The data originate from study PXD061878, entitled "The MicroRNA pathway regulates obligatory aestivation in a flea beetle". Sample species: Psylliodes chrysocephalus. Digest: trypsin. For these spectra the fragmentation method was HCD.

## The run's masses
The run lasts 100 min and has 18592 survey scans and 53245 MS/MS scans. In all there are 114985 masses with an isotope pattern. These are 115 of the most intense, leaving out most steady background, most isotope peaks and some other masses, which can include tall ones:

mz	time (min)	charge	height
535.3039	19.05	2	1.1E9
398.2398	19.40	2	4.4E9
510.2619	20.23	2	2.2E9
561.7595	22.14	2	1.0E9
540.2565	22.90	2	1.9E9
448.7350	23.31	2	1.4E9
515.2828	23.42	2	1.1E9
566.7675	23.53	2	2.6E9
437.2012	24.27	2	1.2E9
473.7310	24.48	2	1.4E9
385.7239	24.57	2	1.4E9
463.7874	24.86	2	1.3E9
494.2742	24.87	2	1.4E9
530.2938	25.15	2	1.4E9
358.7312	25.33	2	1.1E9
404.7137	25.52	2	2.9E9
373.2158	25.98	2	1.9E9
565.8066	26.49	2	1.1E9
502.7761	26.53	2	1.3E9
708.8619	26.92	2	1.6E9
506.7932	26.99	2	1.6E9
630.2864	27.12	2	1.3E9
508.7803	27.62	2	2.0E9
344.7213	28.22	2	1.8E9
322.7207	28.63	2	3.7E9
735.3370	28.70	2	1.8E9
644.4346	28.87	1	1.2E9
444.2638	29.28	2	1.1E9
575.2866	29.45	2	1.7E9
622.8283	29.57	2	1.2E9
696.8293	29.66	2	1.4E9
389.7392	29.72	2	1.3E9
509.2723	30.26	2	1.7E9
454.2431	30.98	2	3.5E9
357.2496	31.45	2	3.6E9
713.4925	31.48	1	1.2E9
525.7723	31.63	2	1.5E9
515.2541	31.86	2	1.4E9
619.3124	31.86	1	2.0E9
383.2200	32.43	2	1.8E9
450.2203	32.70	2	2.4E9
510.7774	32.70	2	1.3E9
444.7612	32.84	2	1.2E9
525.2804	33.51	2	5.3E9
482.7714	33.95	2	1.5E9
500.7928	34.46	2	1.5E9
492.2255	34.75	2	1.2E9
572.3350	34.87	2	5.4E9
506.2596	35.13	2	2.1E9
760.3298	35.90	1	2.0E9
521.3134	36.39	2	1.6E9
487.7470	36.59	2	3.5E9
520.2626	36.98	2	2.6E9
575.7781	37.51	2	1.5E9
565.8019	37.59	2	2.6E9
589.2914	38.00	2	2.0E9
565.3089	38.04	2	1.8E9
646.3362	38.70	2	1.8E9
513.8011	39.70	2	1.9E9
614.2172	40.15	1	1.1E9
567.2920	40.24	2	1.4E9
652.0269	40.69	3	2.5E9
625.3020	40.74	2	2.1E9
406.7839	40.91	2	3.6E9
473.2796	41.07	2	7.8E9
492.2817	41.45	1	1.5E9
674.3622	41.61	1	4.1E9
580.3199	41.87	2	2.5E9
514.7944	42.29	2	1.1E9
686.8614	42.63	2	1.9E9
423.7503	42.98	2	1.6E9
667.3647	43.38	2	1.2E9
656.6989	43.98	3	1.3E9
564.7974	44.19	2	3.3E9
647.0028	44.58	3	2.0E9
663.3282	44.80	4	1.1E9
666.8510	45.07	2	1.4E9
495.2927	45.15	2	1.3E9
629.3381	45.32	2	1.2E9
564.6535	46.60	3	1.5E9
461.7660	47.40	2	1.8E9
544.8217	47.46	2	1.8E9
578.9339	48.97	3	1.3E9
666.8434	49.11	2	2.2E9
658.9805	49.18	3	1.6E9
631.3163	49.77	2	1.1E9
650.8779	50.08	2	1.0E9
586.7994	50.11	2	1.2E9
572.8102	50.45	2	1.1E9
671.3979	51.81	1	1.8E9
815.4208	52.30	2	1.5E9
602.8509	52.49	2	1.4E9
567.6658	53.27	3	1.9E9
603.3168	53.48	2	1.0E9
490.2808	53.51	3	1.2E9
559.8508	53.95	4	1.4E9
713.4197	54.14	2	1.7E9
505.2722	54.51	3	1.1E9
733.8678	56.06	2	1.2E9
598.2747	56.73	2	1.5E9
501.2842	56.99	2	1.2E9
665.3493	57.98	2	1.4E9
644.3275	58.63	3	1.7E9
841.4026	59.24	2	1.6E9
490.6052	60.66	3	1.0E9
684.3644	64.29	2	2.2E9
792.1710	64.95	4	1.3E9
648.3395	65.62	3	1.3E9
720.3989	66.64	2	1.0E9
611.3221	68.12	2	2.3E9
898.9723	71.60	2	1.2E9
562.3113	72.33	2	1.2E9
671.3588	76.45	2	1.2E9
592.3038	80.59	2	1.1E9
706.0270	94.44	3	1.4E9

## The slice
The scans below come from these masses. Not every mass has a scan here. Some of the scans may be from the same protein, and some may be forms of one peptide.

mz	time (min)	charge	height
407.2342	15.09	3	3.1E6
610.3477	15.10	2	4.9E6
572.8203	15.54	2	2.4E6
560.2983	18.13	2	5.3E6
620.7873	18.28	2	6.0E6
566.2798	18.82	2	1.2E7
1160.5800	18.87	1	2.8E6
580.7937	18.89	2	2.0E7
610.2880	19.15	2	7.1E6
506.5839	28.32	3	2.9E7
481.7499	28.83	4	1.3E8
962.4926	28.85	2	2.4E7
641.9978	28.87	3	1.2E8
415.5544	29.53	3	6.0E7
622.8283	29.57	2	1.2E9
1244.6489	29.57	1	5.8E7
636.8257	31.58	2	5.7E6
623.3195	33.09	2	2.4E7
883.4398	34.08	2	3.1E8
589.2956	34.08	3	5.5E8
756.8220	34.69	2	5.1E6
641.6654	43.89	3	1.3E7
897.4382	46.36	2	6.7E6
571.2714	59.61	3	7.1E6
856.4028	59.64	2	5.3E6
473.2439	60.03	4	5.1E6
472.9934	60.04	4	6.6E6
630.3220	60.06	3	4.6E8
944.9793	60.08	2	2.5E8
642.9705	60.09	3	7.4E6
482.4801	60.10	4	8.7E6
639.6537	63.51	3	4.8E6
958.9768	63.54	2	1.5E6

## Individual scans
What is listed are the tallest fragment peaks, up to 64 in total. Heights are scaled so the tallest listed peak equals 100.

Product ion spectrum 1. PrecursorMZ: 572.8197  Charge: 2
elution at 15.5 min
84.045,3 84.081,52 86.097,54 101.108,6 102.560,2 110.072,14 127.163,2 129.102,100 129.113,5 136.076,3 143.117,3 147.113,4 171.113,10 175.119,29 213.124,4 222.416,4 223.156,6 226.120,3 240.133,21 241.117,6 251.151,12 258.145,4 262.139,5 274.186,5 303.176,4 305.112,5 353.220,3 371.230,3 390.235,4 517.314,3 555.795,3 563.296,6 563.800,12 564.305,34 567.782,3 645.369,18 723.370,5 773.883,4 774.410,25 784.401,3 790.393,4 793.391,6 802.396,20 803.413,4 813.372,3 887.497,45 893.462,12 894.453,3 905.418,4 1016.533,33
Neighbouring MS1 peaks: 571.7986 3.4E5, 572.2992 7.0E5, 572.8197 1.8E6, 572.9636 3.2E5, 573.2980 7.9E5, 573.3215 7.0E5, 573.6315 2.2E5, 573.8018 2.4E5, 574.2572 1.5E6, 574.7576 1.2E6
Possible identities:
  KELEQTIQR [99%]
Protein: Myosin heavy chain, muscle (PSYICH_LOCUS1747, A0A9P0CBR1)
Labelled peaks: 84.05: Imm-E-H2O, 84.08: Imm-K-NH3, 86.10: Imm-L/I, 101.11: a1, 129.11: Imm-R, 175.12: y1, 240.13: b2-H2O, 241.12: b2-NH3, 258.15: b2, 303.18: y2, 353.22: b3-H2O, 371.23: b3, 517.31: y4, 564.31: precursor-NH3++, 645.37: y5, 774.41: y6, 887.50: y7, 1016.53: y8

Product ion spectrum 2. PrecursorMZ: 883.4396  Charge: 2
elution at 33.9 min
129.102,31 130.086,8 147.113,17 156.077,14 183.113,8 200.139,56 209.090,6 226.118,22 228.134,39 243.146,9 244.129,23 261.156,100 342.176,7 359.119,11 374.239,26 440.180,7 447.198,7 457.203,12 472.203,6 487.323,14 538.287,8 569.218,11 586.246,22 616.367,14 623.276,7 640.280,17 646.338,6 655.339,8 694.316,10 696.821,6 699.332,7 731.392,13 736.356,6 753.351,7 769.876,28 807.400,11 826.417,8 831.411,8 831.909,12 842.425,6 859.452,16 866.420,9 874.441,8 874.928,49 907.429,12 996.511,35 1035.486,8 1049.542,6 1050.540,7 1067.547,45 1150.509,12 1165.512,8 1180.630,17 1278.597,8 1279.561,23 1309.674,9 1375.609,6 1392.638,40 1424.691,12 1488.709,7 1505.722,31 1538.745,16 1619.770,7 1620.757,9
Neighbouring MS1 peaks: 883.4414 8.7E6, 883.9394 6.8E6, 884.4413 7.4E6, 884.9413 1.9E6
Possible identities:
  NLNDEIAHQDELINK [99%]
Protein: Myosin heavy chain, muscle (PSYICH_LOCUS1747, A0A9P0CBR1)
Labelled peaks: 129.10: y1-H2O, 130.09: y1-NH3, 147.11: y1, 200.14: a2, 228.13: b2, 243.15: y2-H2O, 244.13: y2-NH3, 261.16: y2, 342.18: b3, 359.12: internal NDE, 374.24: y3, 440.18: b4-NH3, 457.20: b4, 472.20: internal LNDE, 487.32: y4, 569.22: b5-NH3, 586.25: b5, 616.37: y5, 640.28: b11++, 646.34: y11-H2O++, 655.34: y11++, 696.82: b12++, 699.33: b6, 731.39: y6, 769.88: y13++, 826.42: y14++, 842.43: y7-NH3, 859.45: y7, 874.44: precursor-H2O++, 874.93: precursor-NH3++, 907.43: b8, 996.51: y8, 1035.49: b9, 1049.54: y9-H2O, 1050.54: y9-H2O isotope, 1067.55: y9, 1150.51: b10, 1180.63: y10, 1279.56: b11, 1309.67: y11, 1375.61: b12-NH3, 1392.64: b12, 1424.69: y12, 1488.71: b13-NH3, 1505.72: b13, 1538.75: y13, 1619.77: b14

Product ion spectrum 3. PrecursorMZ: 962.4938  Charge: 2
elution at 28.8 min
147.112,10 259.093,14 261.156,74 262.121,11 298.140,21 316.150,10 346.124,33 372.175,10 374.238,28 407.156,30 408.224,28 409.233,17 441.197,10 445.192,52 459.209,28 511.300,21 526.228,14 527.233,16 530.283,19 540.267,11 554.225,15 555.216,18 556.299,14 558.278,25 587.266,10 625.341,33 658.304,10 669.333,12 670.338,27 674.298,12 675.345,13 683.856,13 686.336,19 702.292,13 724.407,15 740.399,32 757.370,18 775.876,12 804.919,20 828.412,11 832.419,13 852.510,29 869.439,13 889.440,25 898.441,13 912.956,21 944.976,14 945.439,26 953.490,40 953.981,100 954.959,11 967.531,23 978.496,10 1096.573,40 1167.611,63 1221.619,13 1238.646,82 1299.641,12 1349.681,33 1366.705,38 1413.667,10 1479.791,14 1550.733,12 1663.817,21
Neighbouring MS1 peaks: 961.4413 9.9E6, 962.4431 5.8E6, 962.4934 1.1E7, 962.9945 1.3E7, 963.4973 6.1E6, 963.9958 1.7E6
Possible identities:
  VSEELQAAEDKVNHLNK [99%]
Protein: Myosin heavy chain, muscle (PSYICH_LOCUS1747, A0A9P0CBR1)
Labelled peaks: 147.11: y1, 259.09: internal EE, 261.16: y2, 298.14: b3-H2O, 316.15: b3, 346.12: internal SEE, 372.18: internal EEL, 374.24: y3, 445.19: b4, 459.21: internal SEEL, 511.30: y4, 530.28: a5, 540.27: b5-H2O, 558.28: b5, 625.34: y5, 675.35: y12-NH3++, 683.86: y12++, 686.34: b6, 724.41: y6, 740.40: y13++, 757.37: b7, 775.88: b14++, 804.92: y14++, 828.41: b8, 832.42: b15++, 852.51: y7, 869.44: y15++, 889.44: b16++, 912.96: y16++, 953.49: precursor-H2O++, 953.98: precursor-NH3++, 967.53: y8, 1096.57: y9, 1167.61: y10, 1221.62: y11-NH3, 1238.65: y11, 1299.64: b12, 1349.68: y12-NH3, 1366.71: y12, 1479.79: y13, 1550.73: b14, 1663.82: b15

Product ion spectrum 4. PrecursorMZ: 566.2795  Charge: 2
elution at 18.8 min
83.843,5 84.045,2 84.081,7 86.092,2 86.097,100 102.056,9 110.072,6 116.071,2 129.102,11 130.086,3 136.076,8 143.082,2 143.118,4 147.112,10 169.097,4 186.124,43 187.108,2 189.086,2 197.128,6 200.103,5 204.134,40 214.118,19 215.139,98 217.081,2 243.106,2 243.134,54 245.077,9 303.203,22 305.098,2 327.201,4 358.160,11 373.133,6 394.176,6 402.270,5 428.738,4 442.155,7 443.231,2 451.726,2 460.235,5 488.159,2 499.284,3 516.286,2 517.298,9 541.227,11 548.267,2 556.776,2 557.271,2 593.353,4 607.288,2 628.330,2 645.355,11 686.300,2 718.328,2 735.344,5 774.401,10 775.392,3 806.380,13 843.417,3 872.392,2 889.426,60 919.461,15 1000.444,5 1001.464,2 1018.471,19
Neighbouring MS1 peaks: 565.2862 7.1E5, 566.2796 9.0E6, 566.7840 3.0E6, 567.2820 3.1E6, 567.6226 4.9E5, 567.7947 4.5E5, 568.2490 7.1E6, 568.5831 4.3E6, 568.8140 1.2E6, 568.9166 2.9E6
Possible identities:
  LEDEQS(+27.99)VVGK [90%]
Protein: Myosin heavy chain, muscle (PSYICH_LOCUS1747, A0A9P0CBR1)
Labelled peaks: 84.05: Imm-E-H2O, 84.08: Imm-K-NH3, 86.10: Imm-L/I, 102.06: Imm-E, 129.10: y1-H2O, 130.09: y1-NH3, 147.11: y1, 186.12: y2-H2O, 187.11: y2-NH3, 204.13: y2, 215.14: a2, 217.08: internal ED-CO, 243.13: b2, 245.08: internal ED, 303.20: y3, 358.16: b3, 373.13: internal DEQ, 402.27: y4, 488.16: internal DEQS(+27.99), 499.28: y5-H2O, 517.30: y5, 557.27: precursor-H2O++, 628.33: y6-NH3, 645.36: y6, 774.40: y7, 872.39: y8-NH3, 889.43: y8, 1018.47: y9

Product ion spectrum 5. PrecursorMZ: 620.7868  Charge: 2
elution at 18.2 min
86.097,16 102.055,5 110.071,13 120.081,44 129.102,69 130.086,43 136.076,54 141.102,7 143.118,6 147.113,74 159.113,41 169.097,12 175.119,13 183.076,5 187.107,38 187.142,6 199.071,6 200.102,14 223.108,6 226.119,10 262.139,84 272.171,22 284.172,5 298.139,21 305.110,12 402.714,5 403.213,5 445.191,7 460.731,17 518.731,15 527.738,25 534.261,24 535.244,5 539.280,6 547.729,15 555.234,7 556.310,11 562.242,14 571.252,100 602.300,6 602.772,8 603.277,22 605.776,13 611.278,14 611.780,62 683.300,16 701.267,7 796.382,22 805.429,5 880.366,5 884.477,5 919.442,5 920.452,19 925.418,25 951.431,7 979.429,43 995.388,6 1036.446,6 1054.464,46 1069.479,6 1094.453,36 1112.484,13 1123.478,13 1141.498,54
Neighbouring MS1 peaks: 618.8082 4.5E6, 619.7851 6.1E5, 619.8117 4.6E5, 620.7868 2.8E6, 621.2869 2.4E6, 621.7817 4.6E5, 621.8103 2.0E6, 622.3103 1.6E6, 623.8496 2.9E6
Relative to scan 3, the neutral mass is about 683.41 Da lighter. Recurring here: that scan's b4 and y1. Shifted by that mass, divided by the ion's charge: that scan's y11 to 555.23 (y5 here), y12 to 683.30 (y6 here), y13 to 796.38 (y7 here), y15++ to 527.74 (y9++ here), y16++ to 571.25 (y10++ here).
Possible identities:
  VSEELQAAEDK with a sodium ion in place of a proton (+21.982 Da) (unlocalised) [90%]
Protein: Myosin heavy chain, muscle (PSYICH_LOCUS1747, A0A9P0CBR1)
Labelled peaks: 86.10: Imm-L/I, 102.06: Imm-E, 129.10: y1-H2O, 130.09: y1-NH3, 147.11: y1, 159.11: a2, 169.10: b2-H2O, 187.11: b2, 200.10: internal QA, 262.14: y2, 298.14: b3-H2O, 445.19: b4, 518.73: y9-H2O++, 527.74: y9++, 555.23: y5, 562.24: y10-H2O++, 571.25: y10++, 611.78: precursor-H2O++, 683.30: y6, 796.38: y7, 925.42: y8, 951.43: a9, 979.43: b9, 1036.45: y9-H2O, 1054.46: y9, 1094.45: b10, 1123.48: y10-H2O, 1141.50: y10

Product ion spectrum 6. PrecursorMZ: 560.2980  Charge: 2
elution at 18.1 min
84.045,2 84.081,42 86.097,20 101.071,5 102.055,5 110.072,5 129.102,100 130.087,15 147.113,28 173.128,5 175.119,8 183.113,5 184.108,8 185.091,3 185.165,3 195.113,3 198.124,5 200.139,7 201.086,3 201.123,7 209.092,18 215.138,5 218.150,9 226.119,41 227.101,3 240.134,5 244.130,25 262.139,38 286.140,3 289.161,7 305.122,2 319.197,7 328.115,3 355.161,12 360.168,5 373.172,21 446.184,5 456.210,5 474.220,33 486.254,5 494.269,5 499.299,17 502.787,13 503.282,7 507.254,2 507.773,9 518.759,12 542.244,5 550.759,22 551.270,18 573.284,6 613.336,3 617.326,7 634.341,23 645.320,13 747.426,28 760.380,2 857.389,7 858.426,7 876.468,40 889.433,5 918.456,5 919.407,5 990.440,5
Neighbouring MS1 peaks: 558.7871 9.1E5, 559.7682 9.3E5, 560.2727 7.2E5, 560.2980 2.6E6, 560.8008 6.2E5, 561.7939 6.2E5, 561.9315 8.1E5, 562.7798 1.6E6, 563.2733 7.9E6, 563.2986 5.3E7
Possible identities:
  DKEISS(+27.99)LTAK [70%]
  DKEIS(+27.99)SLTAK [15%]
The doubt is over which residue is modified.
Protein: Myosin heavy chain, muscle (PSYICH_LOCUS1747, A0A9P0CBR1)
Labelled peaks, assuming the first: 84.05: Imm-E-H2O, 84.08: Imm-K-NH3, 86.10: Imm-L/I, 102.06: Imm-E, 129.10: y1-H2O, 130.09: y1-NH3, 147.11: y1, 200.14: y2-H2O, 201.12: y2-NH3, 218.15: y2, 226.12: b2-H2O, 227.10: b2-NH3, 244.13: b2, 319.20: y3, 355.16: b3-H2O, 373.17: b3, 486.25: b4, 494.27: y9-NH3++, 502.79: y9++, 573.28: b5, 634.34: y6, 747.43: y7, 876.47: y8

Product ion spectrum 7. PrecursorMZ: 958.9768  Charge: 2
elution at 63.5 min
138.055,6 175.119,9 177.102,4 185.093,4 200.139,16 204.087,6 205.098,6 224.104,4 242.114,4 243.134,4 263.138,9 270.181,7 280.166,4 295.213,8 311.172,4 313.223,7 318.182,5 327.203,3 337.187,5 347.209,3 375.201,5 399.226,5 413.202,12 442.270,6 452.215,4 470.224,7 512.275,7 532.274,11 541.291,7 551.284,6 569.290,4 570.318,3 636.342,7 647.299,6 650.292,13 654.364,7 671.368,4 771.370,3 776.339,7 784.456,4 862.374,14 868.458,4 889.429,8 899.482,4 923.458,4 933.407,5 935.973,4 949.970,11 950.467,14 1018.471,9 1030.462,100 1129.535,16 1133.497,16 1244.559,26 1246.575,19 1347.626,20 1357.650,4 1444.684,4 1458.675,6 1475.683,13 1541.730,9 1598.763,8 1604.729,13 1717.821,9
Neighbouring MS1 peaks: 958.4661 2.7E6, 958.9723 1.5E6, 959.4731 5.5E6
Possible identities:
  AKLEQTLDELEDS(+27.99)LER [85%]
Protein: Myosin heavy chain, muscle (PSYICH_LOCUS1747, A0A9P0CBR1)
Labelled peaks: 175.12: y1, 200.14: b2, 295.21: b3-H2O, 313.22: b3, 442.27: b4, 532.27: y4, 570.32: b5, 647.30: y5, 671.37: b6, 776.34: y6, 784.46: b7, 889.43: y7, 899.48: b8, 923.46: y15++, 949.97: precursor-H2O++, 950.47: precursor-NH3++, 1018.47: y8, 1133.50: y9, 1246.58: y10, 1347.63: y11, 1458.68: y12-NH3, 1475.68: y12, 1604.73: y13, 1717.82: y14

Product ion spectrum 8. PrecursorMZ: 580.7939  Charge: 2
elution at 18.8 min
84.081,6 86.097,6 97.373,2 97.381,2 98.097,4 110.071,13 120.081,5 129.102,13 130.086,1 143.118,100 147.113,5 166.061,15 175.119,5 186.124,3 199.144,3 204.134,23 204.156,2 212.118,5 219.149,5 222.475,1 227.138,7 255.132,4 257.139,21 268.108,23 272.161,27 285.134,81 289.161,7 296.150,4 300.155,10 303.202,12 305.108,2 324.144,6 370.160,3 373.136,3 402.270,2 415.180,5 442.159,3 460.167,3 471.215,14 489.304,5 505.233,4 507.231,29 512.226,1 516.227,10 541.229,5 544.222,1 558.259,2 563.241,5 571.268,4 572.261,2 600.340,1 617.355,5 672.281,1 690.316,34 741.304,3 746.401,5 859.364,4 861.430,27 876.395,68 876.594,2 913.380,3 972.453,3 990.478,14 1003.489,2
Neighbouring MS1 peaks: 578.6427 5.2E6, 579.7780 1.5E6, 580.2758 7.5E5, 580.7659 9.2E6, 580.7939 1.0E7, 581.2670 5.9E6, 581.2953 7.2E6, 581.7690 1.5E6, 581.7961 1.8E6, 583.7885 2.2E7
Relative to scan 4, this peptide measures about 29.03 Da heavier. The peaks in common include that scan's y1, y2, y3 and y4.
Possible identities:
  (+57.02)-LEDEQSVVGK [90%]
Protein: Myosin heavy chain, muscle (PSYICH_LOCUS1747, A0A9P0CBR1)
Labelled peaks: 84.08: Imm-K-NH3, 86.10: Imm-L/I, 129.10: y1-H2O, 130.09: y1-NH3, 143.12: a1, 147.11: y1, 186.12: y2-H2O, 204.13: y2, 272.16: a2, 300.16: b2, 303.20: y3, 373.14: internal DEQ, 402.27: y4, 415.18: b3, 460.17: internal DEQS, 489.30: y5, 516.23: a4, 544.22: b4, 600.34: y6-NH3, 617.36: y6, 672.28: b5, 741.30: b6-H2O, 746.40: y7, 861.43: y8, 972.45: y9-H2O, 990.48: y9

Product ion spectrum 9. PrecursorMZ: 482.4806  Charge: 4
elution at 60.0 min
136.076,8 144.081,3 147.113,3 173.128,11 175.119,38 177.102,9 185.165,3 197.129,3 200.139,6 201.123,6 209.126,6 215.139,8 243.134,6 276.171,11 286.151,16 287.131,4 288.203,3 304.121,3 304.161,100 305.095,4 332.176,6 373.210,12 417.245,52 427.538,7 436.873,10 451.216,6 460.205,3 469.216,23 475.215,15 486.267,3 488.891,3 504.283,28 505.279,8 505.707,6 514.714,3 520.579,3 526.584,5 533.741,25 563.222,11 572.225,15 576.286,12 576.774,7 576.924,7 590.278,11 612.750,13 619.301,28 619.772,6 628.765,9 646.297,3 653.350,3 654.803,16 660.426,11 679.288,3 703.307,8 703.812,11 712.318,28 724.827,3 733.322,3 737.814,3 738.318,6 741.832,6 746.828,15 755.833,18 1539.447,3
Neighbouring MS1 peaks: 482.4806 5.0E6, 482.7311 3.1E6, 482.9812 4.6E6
Possible identities:
  AKLEQTLDELEDSLER, carrying a calcium ion in place of two protons (+37.947 Da) at an undetermined site [90%]
Protein: Myosin heavy chain, muscle (PSYICH_LOCUS1747, A0A9P0CBR1)
Labelled peaks: 173.13: internal SL-CO, 175.12: y1, 197.13: internal TL-H2O, 200.14: b2, 201.12: internal SL, 209.13: y3++, 215.14: internal TL, 243.13: internal LE, 286.15: y2-H2O, 287.13: y2-NH3, 304.16: y2, 417.25: y3, 460.21: b8-H2O++, 469.22: b8++, 486.27: y4-H2O, 504.28: y4, 533.74: b9++, 563.22: y9-H2O++, 572.23: y9++, 590.28: b10++, 619.30: y5, 619.77: y10-H2O++, 628.77: y10++, 646.30: b11-NH3++, 653.35: b6-H2O, 654.80: b11++, 679.29: y11++, 703.31: b12-H2O++, 703.81: b12-NH3++, 712.32: b12++, 746.83: b13-H2O++, 755.83: b13++

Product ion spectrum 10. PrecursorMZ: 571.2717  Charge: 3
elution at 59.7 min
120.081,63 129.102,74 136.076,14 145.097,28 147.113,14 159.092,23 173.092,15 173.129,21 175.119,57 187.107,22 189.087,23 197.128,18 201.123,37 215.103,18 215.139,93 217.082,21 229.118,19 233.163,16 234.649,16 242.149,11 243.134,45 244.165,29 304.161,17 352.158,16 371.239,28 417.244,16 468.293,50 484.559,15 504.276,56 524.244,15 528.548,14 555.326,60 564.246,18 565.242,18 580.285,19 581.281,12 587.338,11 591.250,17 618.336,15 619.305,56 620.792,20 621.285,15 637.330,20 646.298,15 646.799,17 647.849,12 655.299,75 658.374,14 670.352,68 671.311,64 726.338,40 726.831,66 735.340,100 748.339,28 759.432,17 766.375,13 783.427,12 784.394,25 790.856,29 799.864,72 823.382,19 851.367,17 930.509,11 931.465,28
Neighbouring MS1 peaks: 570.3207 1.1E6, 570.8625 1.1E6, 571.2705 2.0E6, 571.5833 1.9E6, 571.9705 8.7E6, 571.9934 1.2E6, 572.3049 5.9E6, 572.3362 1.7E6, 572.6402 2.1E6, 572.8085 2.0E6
Relative to scan 9, the neutral mass is about 215.10 Da lighter. The peaks in common include that scan's y1, y2, y3, y4 and y5.
Possible identities:
  LEQTLDELEDSLER + a sodium ion in place of a proton (+21.982 Da) (site open) [90%]
Protein: Myosin heavy chain, muscle (PSYICH_LOCUS1747, A0A9P0CBR1)
Labelled peaks: 173.13: internal SL-CO, 175.12: y1, 201.12: internal SL, 215.14: a2, 243.13: b2, 304.16: y2, 417.24: y3, 504.28: y4, 564.25: y9++, 619.31: y5, 620.79: y10++, 671.31: y11++, 726.34: y12-H2O++, 726.83: y12-NH3++, 735.34: y12++, 748.34: y6, 790.86: y13-H2O++, 799.86: y13++, 823.38: a7, 851.37: b7

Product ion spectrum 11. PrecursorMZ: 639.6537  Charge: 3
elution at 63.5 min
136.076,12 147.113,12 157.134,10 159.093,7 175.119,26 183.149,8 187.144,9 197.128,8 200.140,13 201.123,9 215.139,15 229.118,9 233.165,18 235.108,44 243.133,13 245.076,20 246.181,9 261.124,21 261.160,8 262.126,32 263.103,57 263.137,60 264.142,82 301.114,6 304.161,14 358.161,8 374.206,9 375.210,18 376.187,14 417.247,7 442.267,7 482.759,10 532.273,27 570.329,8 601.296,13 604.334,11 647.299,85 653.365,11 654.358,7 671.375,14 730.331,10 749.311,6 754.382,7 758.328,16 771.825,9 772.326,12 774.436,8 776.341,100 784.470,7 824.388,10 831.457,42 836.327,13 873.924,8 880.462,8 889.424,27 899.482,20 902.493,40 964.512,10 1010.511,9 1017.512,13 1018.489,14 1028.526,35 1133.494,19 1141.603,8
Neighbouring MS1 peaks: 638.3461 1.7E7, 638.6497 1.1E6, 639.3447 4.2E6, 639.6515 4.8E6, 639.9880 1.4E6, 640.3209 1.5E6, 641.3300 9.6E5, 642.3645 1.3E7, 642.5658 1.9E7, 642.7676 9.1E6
Same neutral mass as scan 7, in a different charge state and at about the same time. Recurring here: scan 7's b6, b8, y1, y4, y5, y6, y7 and y9.
Possible identities:
  AKLEQTLDELEDS(+27.99)LER [90%]
Protein: Myosin heavy chain, muscle (PSYICH_LOCUS1747, A0A9P0CBR1)
Labelled peaks: 175.12: y1, 200.14: b2, 304.16: y2, 358.16: internal LDE, 417.25: y3, 442.27: b4, 532.27: y4, 570.33: b5, 647.30: y5, 653.37: b6-H2O, 671.38: b6, 758.33: y6-H2O, 776.34: y6, 889.42: y7, 899.48: b8, 1010.51: b9-H2O, 1028.53: b9, 1133.49: y9, 1141.60: b10

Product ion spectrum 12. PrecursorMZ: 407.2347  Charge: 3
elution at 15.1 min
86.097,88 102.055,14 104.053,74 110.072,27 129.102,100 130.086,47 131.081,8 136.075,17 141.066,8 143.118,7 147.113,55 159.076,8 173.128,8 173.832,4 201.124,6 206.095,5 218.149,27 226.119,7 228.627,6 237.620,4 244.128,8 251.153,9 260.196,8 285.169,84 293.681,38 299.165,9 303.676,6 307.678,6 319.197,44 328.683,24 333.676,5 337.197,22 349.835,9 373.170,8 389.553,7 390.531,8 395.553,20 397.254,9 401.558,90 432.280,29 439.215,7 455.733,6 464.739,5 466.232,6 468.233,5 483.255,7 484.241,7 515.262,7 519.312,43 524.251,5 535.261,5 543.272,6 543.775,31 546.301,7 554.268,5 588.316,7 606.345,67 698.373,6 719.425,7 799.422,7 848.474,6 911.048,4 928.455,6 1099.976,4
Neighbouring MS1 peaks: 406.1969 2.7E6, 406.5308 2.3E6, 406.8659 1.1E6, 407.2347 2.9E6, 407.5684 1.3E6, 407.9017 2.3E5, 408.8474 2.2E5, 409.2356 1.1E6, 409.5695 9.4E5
Possible identities:
  KDKEISSLTAK [99%]
Protein: Myosin heavy chain, muscle (PSYICH_LOCUS1747, A0A9P0CBR1)
Labelled peaks: 86.10: Imm-L/I, 102.06: Imm-E, 129.10: y1-H2O, 130.09: y1-NH3, 147.11: y1, 201.12: y2-NH3, 218.15: y2, 226.12: b2-H2O, 244.13: b2, 251.15: y5-H2O++, 299.17: b5-NH3++, 303.68: y6++, 307.68: b5++, 319.20: y3, 373.17: internal DKE, 401.56: precursor-NH3+++, 432.28: y4, 483.26: b4-H2O, 484.24: b4-NH3, 519.31: y5, 546.30: y10++, 606.35: y6, 719.43: y7, 848.47: y8

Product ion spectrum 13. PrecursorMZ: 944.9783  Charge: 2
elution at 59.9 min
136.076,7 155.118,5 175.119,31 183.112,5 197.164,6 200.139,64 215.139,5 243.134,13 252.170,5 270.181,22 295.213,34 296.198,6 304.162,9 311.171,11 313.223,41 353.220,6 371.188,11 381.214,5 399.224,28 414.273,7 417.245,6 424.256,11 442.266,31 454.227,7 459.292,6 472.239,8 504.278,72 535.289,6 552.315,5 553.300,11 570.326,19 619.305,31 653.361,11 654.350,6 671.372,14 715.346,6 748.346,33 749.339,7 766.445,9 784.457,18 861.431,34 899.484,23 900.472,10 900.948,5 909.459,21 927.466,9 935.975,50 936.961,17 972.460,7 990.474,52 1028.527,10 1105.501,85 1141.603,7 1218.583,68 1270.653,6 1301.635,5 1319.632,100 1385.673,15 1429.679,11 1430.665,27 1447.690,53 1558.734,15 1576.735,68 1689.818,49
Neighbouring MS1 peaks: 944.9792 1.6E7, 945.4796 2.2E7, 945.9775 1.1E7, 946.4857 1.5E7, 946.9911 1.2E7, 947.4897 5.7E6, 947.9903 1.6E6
Compared with scan 7, this peptide measures about 28.00 Da lighter. Shared peaks include scan 7's b2, b3, b4, b5, b6, b7, b8 and y1. Moved by the same mass: scan 7's y4 to 504.28, y5 to 619.31, y6 to 748.35, y7 to 861.43, y8 to 990.47.
Possible identities:
  AKLEQTLDELEDSLER [99%]
Protein: Myosin heavy chain, muscle (PSYICH_LOCUS1747, A0A9P0CBR1)
Labelled peaks: 175.12: y1, 183.11: b2-NH3, 200.14: b2, 215.14: internal TL, 243.13: internal LE, 295.21: b3-H2O, 296.20: b3-NH3, 304.16: y2, 313.22: b3, 414.27: a4, 417.25: y3, 424.26: b4-H2O, 442.27: b4, 472.24: internal LEQT, 504.28: y4, 552.32: b5-H2O, 553.30: b5-NH3, 570.33: b5, 619.31: y5, 653.36: b6-H2O, 654.35: b6-NH3, 671.37: b6, 715.35: y12-H2O++, 748.35: y6, 766.45: b7-H2O, 784.46: b7, 861.43: y7, 899.48: b8, 900.95: y15-NH3++, 909.46: y15++, 935.98: precursor-H2O++, 972.46: y8-H2O, 990.47: y8, 1028.53: b9, 1105.50: y9, 1141.60: b10, 1218.58: y10, 1270.65: b11, 1319.63: y11, 1385.67: b12, 1429.68: y12-H2O, 1430.67: y12-NH3, 1447.69: y12, 1558.73: y13-H2O, 1576.74: y13, 1689.82: y14

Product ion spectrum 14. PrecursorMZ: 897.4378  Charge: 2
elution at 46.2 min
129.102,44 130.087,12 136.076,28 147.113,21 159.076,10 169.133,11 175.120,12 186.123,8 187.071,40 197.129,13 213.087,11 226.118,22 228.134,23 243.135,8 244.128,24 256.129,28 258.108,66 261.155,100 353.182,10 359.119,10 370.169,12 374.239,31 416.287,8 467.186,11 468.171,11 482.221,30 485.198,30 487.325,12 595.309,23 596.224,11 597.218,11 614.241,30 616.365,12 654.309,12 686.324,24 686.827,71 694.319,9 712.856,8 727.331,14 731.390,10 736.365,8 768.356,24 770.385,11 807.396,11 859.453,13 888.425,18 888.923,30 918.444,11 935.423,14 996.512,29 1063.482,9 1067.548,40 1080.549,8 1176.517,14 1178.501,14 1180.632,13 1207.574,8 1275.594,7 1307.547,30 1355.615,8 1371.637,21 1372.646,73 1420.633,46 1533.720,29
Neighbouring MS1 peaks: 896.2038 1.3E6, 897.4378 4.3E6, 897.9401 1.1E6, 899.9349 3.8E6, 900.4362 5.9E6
Compared with scan 2, this peptide measures about 28.00 Da heavier. Shared peaks include scan 2's y3, y4, y5, y6, y7, y8, y9 and y10. Shifted by that mass: scan 2's b2 to 256.13, b3 to 370.17, b4 to 485.20, b5 to 614.24, b6 to 727.33.
Possible identities:
  (+27.99)-NLNDEIAHQDELINK [80%]
Protein: Myosin heavy chain, muscle (PSYICH_LOCUS1747, A0A9P0CBR1), if the peptide is right
Labelled peaks: 129.10: y1-H2O, 130.09: y1-NH3, 147.11: y1, 228.13: a2, 243.14: internal EI, 244.13: y2-NH3, 256.13: b2, 261.16: y2, 359.12: internal NDE, 370.17: b3, 374.24: y3, 467.19: b4-H2O, 468.17: b4-NH3, 485.20: b4, 487.33: y4, 596.22: b5-H2O, 597.22: b5-NH3, 614.24: b5, 616.37: y5, 712.86: y12++, 727.33: b6, 731.39: y6, 859.45: y7, 888.43: precursor-H2O++, 888.92: precursor-NH3++, 935.42: b8, 996.51: y8, 1063.48: b9, 1067.55: y9, 1178.50: b10, 1180.63: y10, 1307.55: b11, 1420.63: b12, 1533.72: b13

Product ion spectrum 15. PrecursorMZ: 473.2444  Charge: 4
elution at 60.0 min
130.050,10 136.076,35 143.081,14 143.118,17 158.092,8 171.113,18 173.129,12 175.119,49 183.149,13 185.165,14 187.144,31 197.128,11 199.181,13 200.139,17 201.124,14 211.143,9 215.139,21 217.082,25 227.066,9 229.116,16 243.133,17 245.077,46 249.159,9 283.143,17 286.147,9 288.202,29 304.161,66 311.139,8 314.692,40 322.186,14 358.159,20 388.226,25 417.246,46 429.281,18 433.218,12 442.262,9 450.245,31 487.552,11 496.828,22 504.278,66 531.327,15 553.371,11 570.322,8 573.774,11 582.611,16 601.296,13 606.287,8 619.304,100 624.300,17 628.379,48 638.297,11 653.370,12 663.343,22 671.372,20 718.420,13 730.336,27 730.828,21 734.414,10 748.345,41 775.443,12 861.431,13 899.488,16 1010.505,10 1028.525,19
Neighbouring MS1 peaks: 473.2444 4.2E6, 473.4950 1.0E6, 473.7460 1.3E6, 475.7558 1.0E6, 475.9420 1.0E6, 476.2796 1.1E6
Possible identities:
  AKLEQTLDELEDSLER selected as M+1 [99%]
Protein: Myosin heavy chain, muscle (PSYICH_LOCUS1747, A0A9P0CBR1)
Labelled peaks: 158.09: y1-NH3, 173.13: internal SL-CO, 175.12: y1, 187.14: internal TL-CO, 197.13: internal TL-H2O, 200.14: b2, 201.12: internal SL, 215.14: internal TL, 217.08: internal DE-CO, 227.07: internal DE-H2O, 229.12: internal LD, 243.13: internal LE, 245.08: internal DE, 304.16: y2, 358.16: internal LDE, 417.25: y3, 442.26: b4, 450.25: b8++, 504.28: y4, 570.32: b5, 601.30: y5-H2O, 619.30: y5, 671.37: b6, 730.34: y6-H2O, 748.35: y6, 861.43: y7, 899.49: b8, 1028.53: b9

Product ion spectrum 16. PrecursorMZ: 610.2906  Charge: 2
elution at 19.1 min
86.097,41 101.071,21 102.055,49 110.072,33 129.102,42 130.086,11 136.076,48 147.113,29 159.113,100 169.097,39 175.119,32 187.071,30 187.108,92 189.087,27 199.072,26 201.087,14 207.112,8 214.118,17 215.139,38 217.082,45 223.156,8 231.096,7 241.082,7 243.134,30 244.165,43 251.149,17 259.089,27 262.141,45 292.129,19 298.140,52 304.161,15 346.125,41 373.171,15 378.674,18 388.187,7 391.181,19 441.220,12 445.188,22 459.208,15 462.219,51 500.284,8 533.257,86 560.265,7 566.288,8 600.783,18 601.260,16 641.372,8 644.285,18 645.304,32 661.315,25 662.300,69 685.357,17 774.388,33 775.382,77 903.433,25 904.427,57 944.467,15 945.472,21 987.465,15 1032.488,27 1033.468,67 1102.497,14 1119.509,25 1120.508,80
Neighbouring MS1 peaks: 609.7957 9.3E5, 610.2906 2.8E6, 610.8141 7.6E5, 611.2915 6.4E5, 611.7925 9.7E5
Against scan 5, the neutral mass is about 20.99 Da lighter. Shared peaks include that scan's b2, b4, y1 and y2. Shifted by that mass: that scan's y6 to 662.30, y7 to 775.38, y8 to 904.43, y9 to 1033.47, y10 to 1120.51.
Possible identities:
  VSEELQ(+0.98)AAEDK [95%]
Protein: Myosin heavy chain, muscle (PSYICH_LOCUS1747, A0A9P0CBR1)
Labelled peaks: 86.10: Imm-L/I, 102.06: Imm-E, 129.10: y1-H2O, 130.09: y1-NH3, 147.11: y1, 159.11: a2, 169.10: b2-H2O, 187.11: b2, 189.09: internal SE-CO, 199.07: internal SE-H2O, 201.09: internal Q(+0.98)A, 215.14: internal EL-CO, 217.08: internal SE, 243.13: internal EL, 262.14: y2, 298.14: b3-H2O, 346.13: internal SEE, 373.17: y3-H2O, 391.18: y3, 445.19: b4, 459.21: internal SEEL, 462.22: y4, 533.26: y5, 644.29: y6-H2O, 662.30: y6, 775.38: y7, 904.43: y8, 1033.47: y9, 1102.50: y10-H2O, 1120.51: y10

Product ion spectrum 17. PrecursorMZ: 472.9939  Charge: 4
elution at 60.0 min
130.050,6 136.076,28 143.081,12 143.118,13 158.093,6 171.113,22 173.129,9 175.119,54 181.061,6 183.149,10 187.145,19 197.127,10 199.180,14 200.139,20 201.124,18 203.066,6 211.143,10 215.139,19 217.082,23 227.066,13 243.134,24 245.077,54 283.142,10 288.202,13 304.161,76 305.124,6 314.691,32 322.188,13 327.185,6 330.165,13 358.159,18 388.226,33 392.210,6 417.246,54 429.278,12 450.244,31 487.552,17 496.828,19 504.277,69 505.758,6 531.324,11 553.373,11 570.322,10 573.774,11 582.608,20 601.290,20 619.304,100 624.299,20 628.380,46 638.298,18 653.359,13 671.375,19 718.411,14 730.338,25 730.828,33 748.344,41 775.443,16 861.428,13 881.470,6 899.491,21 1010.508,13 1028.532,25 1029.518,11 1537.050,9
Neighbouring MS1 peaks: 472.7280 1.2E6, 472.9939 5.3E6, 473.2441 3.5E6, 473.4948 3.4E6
The same neutral mass as scan 13, in a different charge state and at about the same time. Recurring here: scan 13's b9, y1, y2, y3, y4, y5, y6 and y7.
Possible identities:
  AKLEQTLDELEDSLER [99%]
Protein: Myosin heavy chain, muscle (PSYICH_LOCUS1747, A0A9P0CBR1)
Labelled peaks: 158.09: y1-NH3, 173.13: internal SL-CO, 175.12: y1, 187.15: internal TL-CO, 197.13: internal TL-H2O, 200.14: b2, 201.12: internal SL, 203.07: internal DS, 215.14: internal TL, 217.08: internal DE-CO, 227.07: internal DE-H2O, 243.13: internal LE, 245.08: internal DE, 304.16: y2, 327.19: b6-H2O++, 330.17: internal TLD, 358.16: internal LDE, 417.25: y3, 450.24: b8++, 504.28: y4, 505.76: b9-H2O++, 570.32: b5, 601.29: y5-H2O, 619.30: y5, 653.36: b6-H2O, 671.38: b6, 730.34: y6-H2O, 748.34: y6, 861.43: y7, 881.47: b8-H2O, 899.49: b8, 1010.51: b9-H2O, 1028.53: b9

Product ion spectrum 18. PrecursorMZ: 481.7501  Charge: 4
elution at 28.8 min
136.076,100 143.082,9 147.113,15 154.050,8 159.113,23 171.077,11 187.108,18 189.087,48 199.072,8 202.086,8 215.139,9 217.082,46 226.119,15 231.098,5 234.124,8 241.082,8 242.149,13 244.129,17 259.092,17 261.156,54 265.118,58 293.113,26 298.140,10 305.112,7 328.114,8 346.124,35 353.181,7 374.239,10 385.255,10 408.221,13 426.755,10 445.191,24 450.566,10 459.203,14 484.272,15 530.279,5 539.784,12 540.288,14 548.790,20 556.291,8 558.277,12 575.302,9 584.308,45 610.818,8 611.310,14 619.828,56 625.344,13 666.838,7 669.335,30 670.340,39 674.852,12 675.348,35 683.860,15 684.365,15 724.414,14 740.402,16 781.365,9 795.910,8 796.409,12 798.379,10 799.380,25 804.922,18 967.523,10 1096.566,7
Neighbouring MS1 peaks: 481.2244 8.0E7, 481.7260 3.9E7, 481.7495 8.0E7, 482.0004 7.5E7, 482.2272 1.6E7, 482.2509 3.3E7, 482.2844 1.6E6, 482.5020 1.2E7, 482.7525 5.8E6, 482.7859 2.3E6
The same neutral mass as scan 3, at another charge and at about the same time. Recurring here: scan 3's y3, y5, y6, y8, y9, y12++, y13++ and y14++.
Possible identities:
  VSEELQAAEDKVNHLNK [99%]
Protein: Myosin heavy chain, muscle (PSYICH_LOCUS1747, A0A9P0CBR1)
Labelled peaks: 143.08: internal AA, 147.11: y1, 159.11: a2, 187.11: b2, 189.09: internal SE-CO, 199.07: internal SE-H2O, 217.08: internal SE, 231.10: internal EE-CO, 241.08: internal EE-H2O, 242.15: internal LQ, 244.13: y2-NH3, 259.09: internal EE, 261.16: y2, 298.14: b3-H2O, 328.11: internal SEE-H2O, 346.12: internal SEE, 374.24: y3, 426.76: y7++, 445.19: b4, 484.27: y8++, 530.28: a5, 539.78: y9-H2O++, 540.29: y9-NH3++, 548.79: y9++, 558.28: b5, 575.30: y10-H2O++, 584.31: y10++, 610.82: y11-H2O++, 611.31: y11-NH3++, 619.83: y11++, 625.34: y5, 674.85: y12-H2O++, 675.35: y12-NH3++, 683.86: y12++, 684.37: y12++ isotope, 724.41: y6, 740.40: y13++, 795.91: y14-H2O++, 796.41: y14-NH3++, 804.92: y14++, 967.52: y8, 1096.57: y9

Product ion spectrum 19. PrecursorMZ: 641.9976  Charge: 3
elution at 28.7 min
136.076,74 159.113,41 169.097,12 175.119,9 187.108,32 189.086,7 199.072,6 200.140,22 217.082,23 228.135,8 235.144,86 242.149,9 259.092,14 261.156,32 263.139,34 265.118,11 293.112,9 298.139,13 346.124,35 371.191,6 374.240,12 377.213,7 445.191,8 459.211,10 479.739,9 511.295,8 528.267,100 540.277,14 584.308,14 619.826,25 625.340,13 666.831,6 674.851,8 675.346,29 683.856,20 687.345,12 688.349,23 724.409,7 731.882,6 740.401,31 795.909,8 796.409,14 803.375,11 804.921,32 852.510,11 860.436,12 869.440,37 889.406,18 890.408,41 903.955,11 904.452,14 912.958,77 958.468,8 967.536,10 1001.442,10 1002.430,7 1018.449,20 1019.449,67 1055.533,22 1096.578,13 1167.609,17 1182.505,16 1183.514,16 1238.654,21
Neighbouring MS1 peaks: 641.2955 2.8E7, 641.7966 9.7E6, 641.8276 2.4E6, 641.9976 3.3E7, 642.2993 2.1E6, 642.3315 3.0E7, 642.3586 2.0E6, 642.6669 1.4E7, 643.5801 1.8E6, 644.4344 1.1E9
Same neutral mass as scan 18, in a different charge state and at about the same time. The peaks in common include scan 18's y6, y8, y9, y10++, y11++, y12++, y13++ and y14++.
Possible identities:
  VSEELQAAEDKVNHLNK [99%]
Protein: Myosin heavy chain, muscle (PSYICH_LOCUS1747, A0A9P0CBR1)
Labelled peaks: 159.11: a2, 169.10: b2-H2O, 187.11: b2, 189.09: internal SE-CO, 199.07: internal SE-H2O, 200.14: internal LN-CO, 217.08: internal SE, 228.14: internal LN, 242.15: internal LQ, 259.09: internal EE, 261.16: y2, 298.14: b3-H2O, 346.12: internal SEE, 371.19: internal ELQ, 374.24: y3, 445.19: b4, 459.21: internal SEEL, 511.30: y4, 584.31: y10++, 619.83: y11++, 625.34: y5, 674.85: y12-H2O++, 675.35: y12-NH3++, 683.86: y12++, 724.41: y6, 731.88: y13-NH3++, 740.40: y13++, 795.91: y14-H2O++, 796.41: y14-NH3++, 804.92: y14++, 852.51: y7, 860.44: y15-H2O++, 869.44: y15++, 903.96: y16-H2O++, 904.45: y16-NH3++, 912.96: y16++, 967.54: y8, 1096.58: y9, 1167.61: y10, 1238.65: y11

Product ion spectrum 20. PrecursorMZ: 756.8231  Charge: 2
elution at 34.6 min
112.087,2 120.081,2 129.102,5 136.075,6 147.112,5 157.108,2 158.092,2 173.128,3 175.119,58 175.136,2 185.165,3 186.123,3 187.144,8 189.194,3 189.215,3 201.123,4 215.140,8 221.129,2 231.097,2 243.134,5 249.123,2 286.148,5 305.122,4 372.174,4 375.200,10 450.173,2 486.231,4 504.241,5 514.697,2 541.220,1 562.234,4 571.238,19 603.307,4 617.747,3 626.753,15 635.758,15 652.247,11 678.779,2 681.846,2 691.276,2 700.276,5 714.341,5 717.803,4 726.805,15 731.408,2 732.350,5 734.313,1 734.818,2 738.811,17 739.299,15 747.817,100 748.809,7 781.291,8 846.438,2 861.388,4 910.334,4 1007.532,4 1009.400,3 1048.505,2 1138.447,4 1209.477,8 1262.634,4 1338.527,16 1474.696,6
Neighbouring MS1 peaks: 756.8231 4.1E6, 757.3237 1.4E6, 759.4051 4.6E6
Possible identities: no peptide assigned

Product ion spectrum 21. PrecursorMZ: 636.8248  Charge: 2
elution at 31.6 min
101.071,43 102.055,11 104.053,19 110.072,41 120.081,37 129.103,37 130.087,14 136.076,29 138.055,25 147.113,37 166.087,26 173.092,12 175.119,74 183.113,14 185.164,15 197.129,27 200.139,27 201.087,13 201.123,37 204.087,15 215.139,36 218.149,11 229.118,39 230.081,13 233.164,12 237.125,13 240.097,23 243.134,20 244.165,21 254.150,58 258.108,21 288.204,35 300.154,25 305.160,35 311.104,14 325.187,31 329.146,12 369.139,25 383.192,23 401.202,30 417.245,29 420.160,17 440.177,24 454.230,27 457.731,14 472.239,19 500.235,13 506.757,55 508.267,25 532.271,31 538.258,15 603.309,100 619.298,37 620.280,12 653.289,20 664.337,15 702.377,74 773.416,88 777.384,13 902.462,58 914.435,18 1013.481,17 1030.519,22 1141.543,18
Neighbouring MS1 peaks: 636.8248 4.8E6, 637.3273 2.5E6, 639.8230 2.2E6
Possible identities:
  (+27.99)-LTQEAVADLER [60%]
  LT(+27.99)QEAVADLER [25%]
The doubt is over which residue is modified.
Protein: Myosin heavy chain, muscle (PSYICH_LOCUS1747, A0A9P0CBR1)
Labelled peaks, assuming the first: 101.07: Imm-Q, 102.06: Imm-E, 175.12: y1, 215.14: a2, 243.13: b2, 300.15: internal EAV, 329.15: internal QEA, 417.25: y3, 472.24: a4, 500.24: b4, 506.76: y9-H2O++, 532.27: y4, 603.31: y5, 702.38: y6, 773.42: y7, 902.46: y8, 1013.48: y9-NH3, 1030.52: y9

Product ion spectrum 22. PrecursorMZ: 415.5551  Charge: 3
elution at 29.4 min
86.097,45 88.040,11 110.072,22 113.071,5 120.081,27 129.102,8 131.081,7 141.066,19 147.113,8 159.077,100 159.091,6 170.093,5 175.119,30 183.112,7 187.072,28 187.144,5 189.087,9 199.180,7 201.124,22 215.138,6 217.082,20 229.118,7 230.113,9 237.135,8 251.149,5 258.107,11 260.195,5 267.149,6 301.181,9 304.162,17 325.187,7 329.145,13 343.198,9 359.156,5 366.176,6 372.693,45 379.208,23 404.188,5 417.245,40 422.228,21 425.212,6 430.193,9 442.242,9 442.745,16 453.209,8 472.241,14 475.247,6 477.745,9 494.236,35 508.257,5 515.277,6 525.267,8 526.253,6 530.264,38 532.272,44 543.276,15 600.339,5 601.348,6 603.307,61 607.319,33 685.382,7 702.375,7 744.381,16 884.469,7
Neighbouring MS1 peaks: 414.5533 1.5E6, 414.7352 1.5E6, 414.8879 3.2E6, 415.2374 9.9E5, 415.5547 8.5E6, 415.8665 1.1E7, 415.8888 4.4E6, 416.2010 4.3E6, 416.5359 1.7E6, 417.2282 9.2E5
Possible identities:
  LTQEAVADLER [99%]
Protein: Myosin heavy chain, muscle (PSYICH_LOCUS1747, A0A9P0CBR1)
Labelled peaks: 86.10: Imm-L/I, 88.04: Imm-D, 175.12: y1, 187.14: a2, 215.14: b2, 304.16: y2, 325.19: b3-H2O, 329.15: internal QEA, 343.20: b3, 359.16: internal TQE, 417.25: y3, 430.19: internal TQEA, 472.24: b4, 525.27: b5-H2O, 526.25: b5-NH3, 532.27: y4, 543.28: b5, 603.31: y5, 702.38: y6

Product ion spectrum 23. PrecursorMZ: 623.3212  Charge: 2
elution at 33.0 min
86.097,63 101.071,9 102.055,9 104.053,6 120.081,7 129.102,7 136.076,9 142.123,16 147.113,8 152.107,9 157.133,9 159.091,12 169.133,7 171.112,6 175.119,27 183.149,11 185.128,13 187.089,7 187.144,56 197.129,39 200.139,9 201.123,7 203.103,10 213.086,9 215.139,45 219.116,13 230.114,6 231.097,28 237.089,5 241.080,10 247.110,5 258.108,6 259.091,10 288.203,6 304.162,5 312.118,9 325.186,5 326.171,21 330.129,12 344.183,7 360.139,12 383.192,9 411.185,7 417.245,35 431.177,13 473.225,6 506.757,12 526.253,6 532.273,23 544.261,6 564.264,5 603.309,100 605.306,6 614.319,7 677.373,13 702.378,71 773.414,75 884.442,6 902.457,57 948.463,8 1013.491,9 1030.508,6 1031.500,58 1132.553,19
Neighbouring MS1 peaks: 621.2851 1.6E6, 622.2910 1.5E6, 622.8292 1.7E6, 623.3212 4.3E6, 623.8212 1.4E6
Against scan 22, the neutral mass is about 0.98 Da heavier. Recurring here: that scan's b2, y1, y2, y3, y4, y5 and y6. Moved by the same mass: that scan's b3 to 344.18, b4 to 473.23, b5 to 544.26.
Possible identities:
  LTQ(+0.98)EAVADLER [99%]
Protein: Myosin heavy chain, muscle (PSYICH_LOCUS1747, A0A9P0CBR1)
Labelled peaks: 86.10: Imm-L/I, 102.06: Imm-E, 171.11: internal AV, 175.12: y1, 187.14: a2, 197.13: b2-H2O, 203.10: internal TQ(+0.98)-CO, 213.09: internal TQ(+0.98)-H2O, 215.14: b2, 231.10: internal TQ(+0.98), 241.08: internal Q(+0.98)E-H2O, 259.09: internal Q(+0.98)E, 304.16: y2, 312.12: internal Q(+0.98)EA-H2O, 326.17: b3-H2O, 330.13: internal Q(+0.98)EA, 344.18: b3, 360.14: internal TQ(+0.98)E, 417.25: y3, 431.18: internal TQ(+0.98)EA, 473.23: b4, 526.25: b5-H2O, 532.27: y4, 544.26: b5, 603.31: y5, 614.32: precursor-H2O++, 702.38: y6, 773.41: y7, 884.44: y8-H2O, 902.46: y8, 1013.49: y9-H2O, 1031.50: y9, 1132.55: y10

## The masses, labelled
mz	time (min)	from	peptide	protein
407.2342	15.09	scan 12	KDKEISSLTAK	Myosin heavy chain, muscle (A0A9P0CBR1)
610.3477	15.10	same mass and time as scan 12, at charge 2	KDKEISSLTAK	Myosin heavy chain, muscle (A0A9P0CBR1)
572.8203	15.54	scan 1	KELEQTIQR	Myosin heavy chain, muscle (A0A9P0CBR1)
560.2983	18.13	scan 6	DKEISS(+27.99)LTAK (site uncertain)	Myosin heavy chain, muscle (A0A9P0CBR1)
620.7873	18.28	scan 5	VSEELQAAEDK with a sodium ion in place of a proton (+21.982 Da) (unlocalised)	Myosin heavy chain, muscle (A0A9P0CBR1)
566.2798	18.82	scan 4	LEDEQS(+27.99)VVGK	Myosin heavy chain, muscle (A0A9P0CBR1)
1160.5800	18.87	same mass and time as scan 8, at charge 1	(+57.02)-LEDEQSVVGK	Myosin heavy chain, muscle (A0A9P0CBR1)
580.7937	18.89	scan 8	(+57.02)-LEDEQSVVGK	Myosin heavy chain, muscle (A0A9P0CBR1)
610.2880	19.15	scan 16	VSEELQ(+0.98)AAEDK	Myosin heavy chain, muscle (A0A9P0CBR1)
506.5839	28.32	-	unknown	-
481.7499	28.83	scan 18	VSEELQAAEDKVNHLNK	Myosin heavy chain, muscle (A0A9P0CBR1)
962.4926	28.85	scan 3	VSEELQAAEDKVNHLNK	Myosin heavy chain, muscle (A0A9P0CBR1)
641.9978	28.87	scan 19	VSEELQAAEDKVNHLNK	Myosin heavy chain, muscle (A0A9P0CBR1)
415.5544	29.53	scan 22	LTQEAVADLER	Myosin heavy chain, muscle (A0A9P0CBR1)
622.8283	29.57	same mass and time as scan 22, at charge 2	LTQEAVADLER	Myosin heavy chain, muscle (A0A9P0CBR1)
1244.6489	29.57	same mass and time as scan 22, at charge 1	LTQEAVADLER	Myosin heavy chain, muscle (A0A9P0CBR1)
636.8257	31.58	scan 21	(+27.99)-LTQEAVADLER (site uncertain)	Myosin heavy chain, muscle (A0A9P0CBR1)
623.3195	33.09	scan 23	LTQ(+0.98)EAVADLER	Myosin heavy chain, muscle (A0A9P0CBR1)
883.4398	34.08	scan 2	NLNDEIAHQDELINK	Myosin heavy chain, muscle (A0A9P0CBR1)
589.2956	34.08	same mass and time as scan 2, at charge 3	NLNDEIAHQDELINK	Myosin heavy chain, muscle (A0A9P0CBR1)
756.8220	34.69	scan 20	unknown	-
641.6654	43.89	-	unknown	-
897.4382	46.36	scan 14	(+27.99)-NLNDEIAHQDELINK (uncertain)	Myosin heavy chain, muscle (A0A9P0CBR1), if the peptide is right
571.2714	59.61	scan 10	LEQTLDELEDSLER with a sodium ion in place of a proton (+21.982 Da) (unlocalised)	Myosin heavy chain, muscle (A0A9P0CBR1)
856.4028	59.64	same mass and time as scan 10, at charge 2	LEQTLDELEDSLER and a sodium ion in place of a proton (+21.982 Da), position not fixed by the fragments	Myosin heavy chain, muscle (A0A9P0CBR1)
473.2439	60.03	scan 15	AKLEQTLDELEDSLER selected as M+1	Myosin heavy chain, muscle (A0A9P0CBR1)
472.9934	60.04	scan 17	AKLEQTLDELEDSLER	Myosin heavy chain, muscle (A0A9P0CBR1)
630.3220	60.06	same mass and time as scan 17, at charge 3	AKLEQTLDELEDSLER	Myosin heavy chain, muscle (A0A9P0CBR1)
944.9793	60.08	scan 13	AKLEQTLDELEDSLER	Myosin heavy chain, muscle (A0A9P0CBR1)
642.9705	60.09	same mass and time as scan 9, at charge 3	AKLEQTLDELEDSLER with a calcium ion in place of two protons (+37.947 Da) (unlocalised)	Myosin heavy chain, muscle (A0A9P0CBR1)
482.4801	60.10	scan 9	AKLEQTLDELEDSLER with a calcium ion in place of two protons (+37.947 Da) (unlocalised)	Myosin heavy chain, muscle (A0A9P0CBR1)
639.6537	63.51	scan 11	AKLEQTLDELEDS(+27.99)LER	Myosin heavy chain, muscle (A0A9P0CBR1)
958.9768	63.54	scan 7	AKLEQTLDELEDS(+27.99)LER	Myosin heavy chain, muscle (A0A9P0CBR1)

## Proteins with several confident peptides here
- Scans 1, 2, 3, 4, 5, 6, 7, 8, 9, 10, 11, 12, 13, 15, 16, 17, 18, 19, 21, 22 and 23: 10 peptides of Myosin heavy chain, muscle (PSYICH_LOCUS1747, A0A9P0CBR1). These scans cover residues 974-988, 1003-1019, 1022-1037, 1058-1068 and 1071-1100 of its 1962 residues. Scan 14 may belong here too.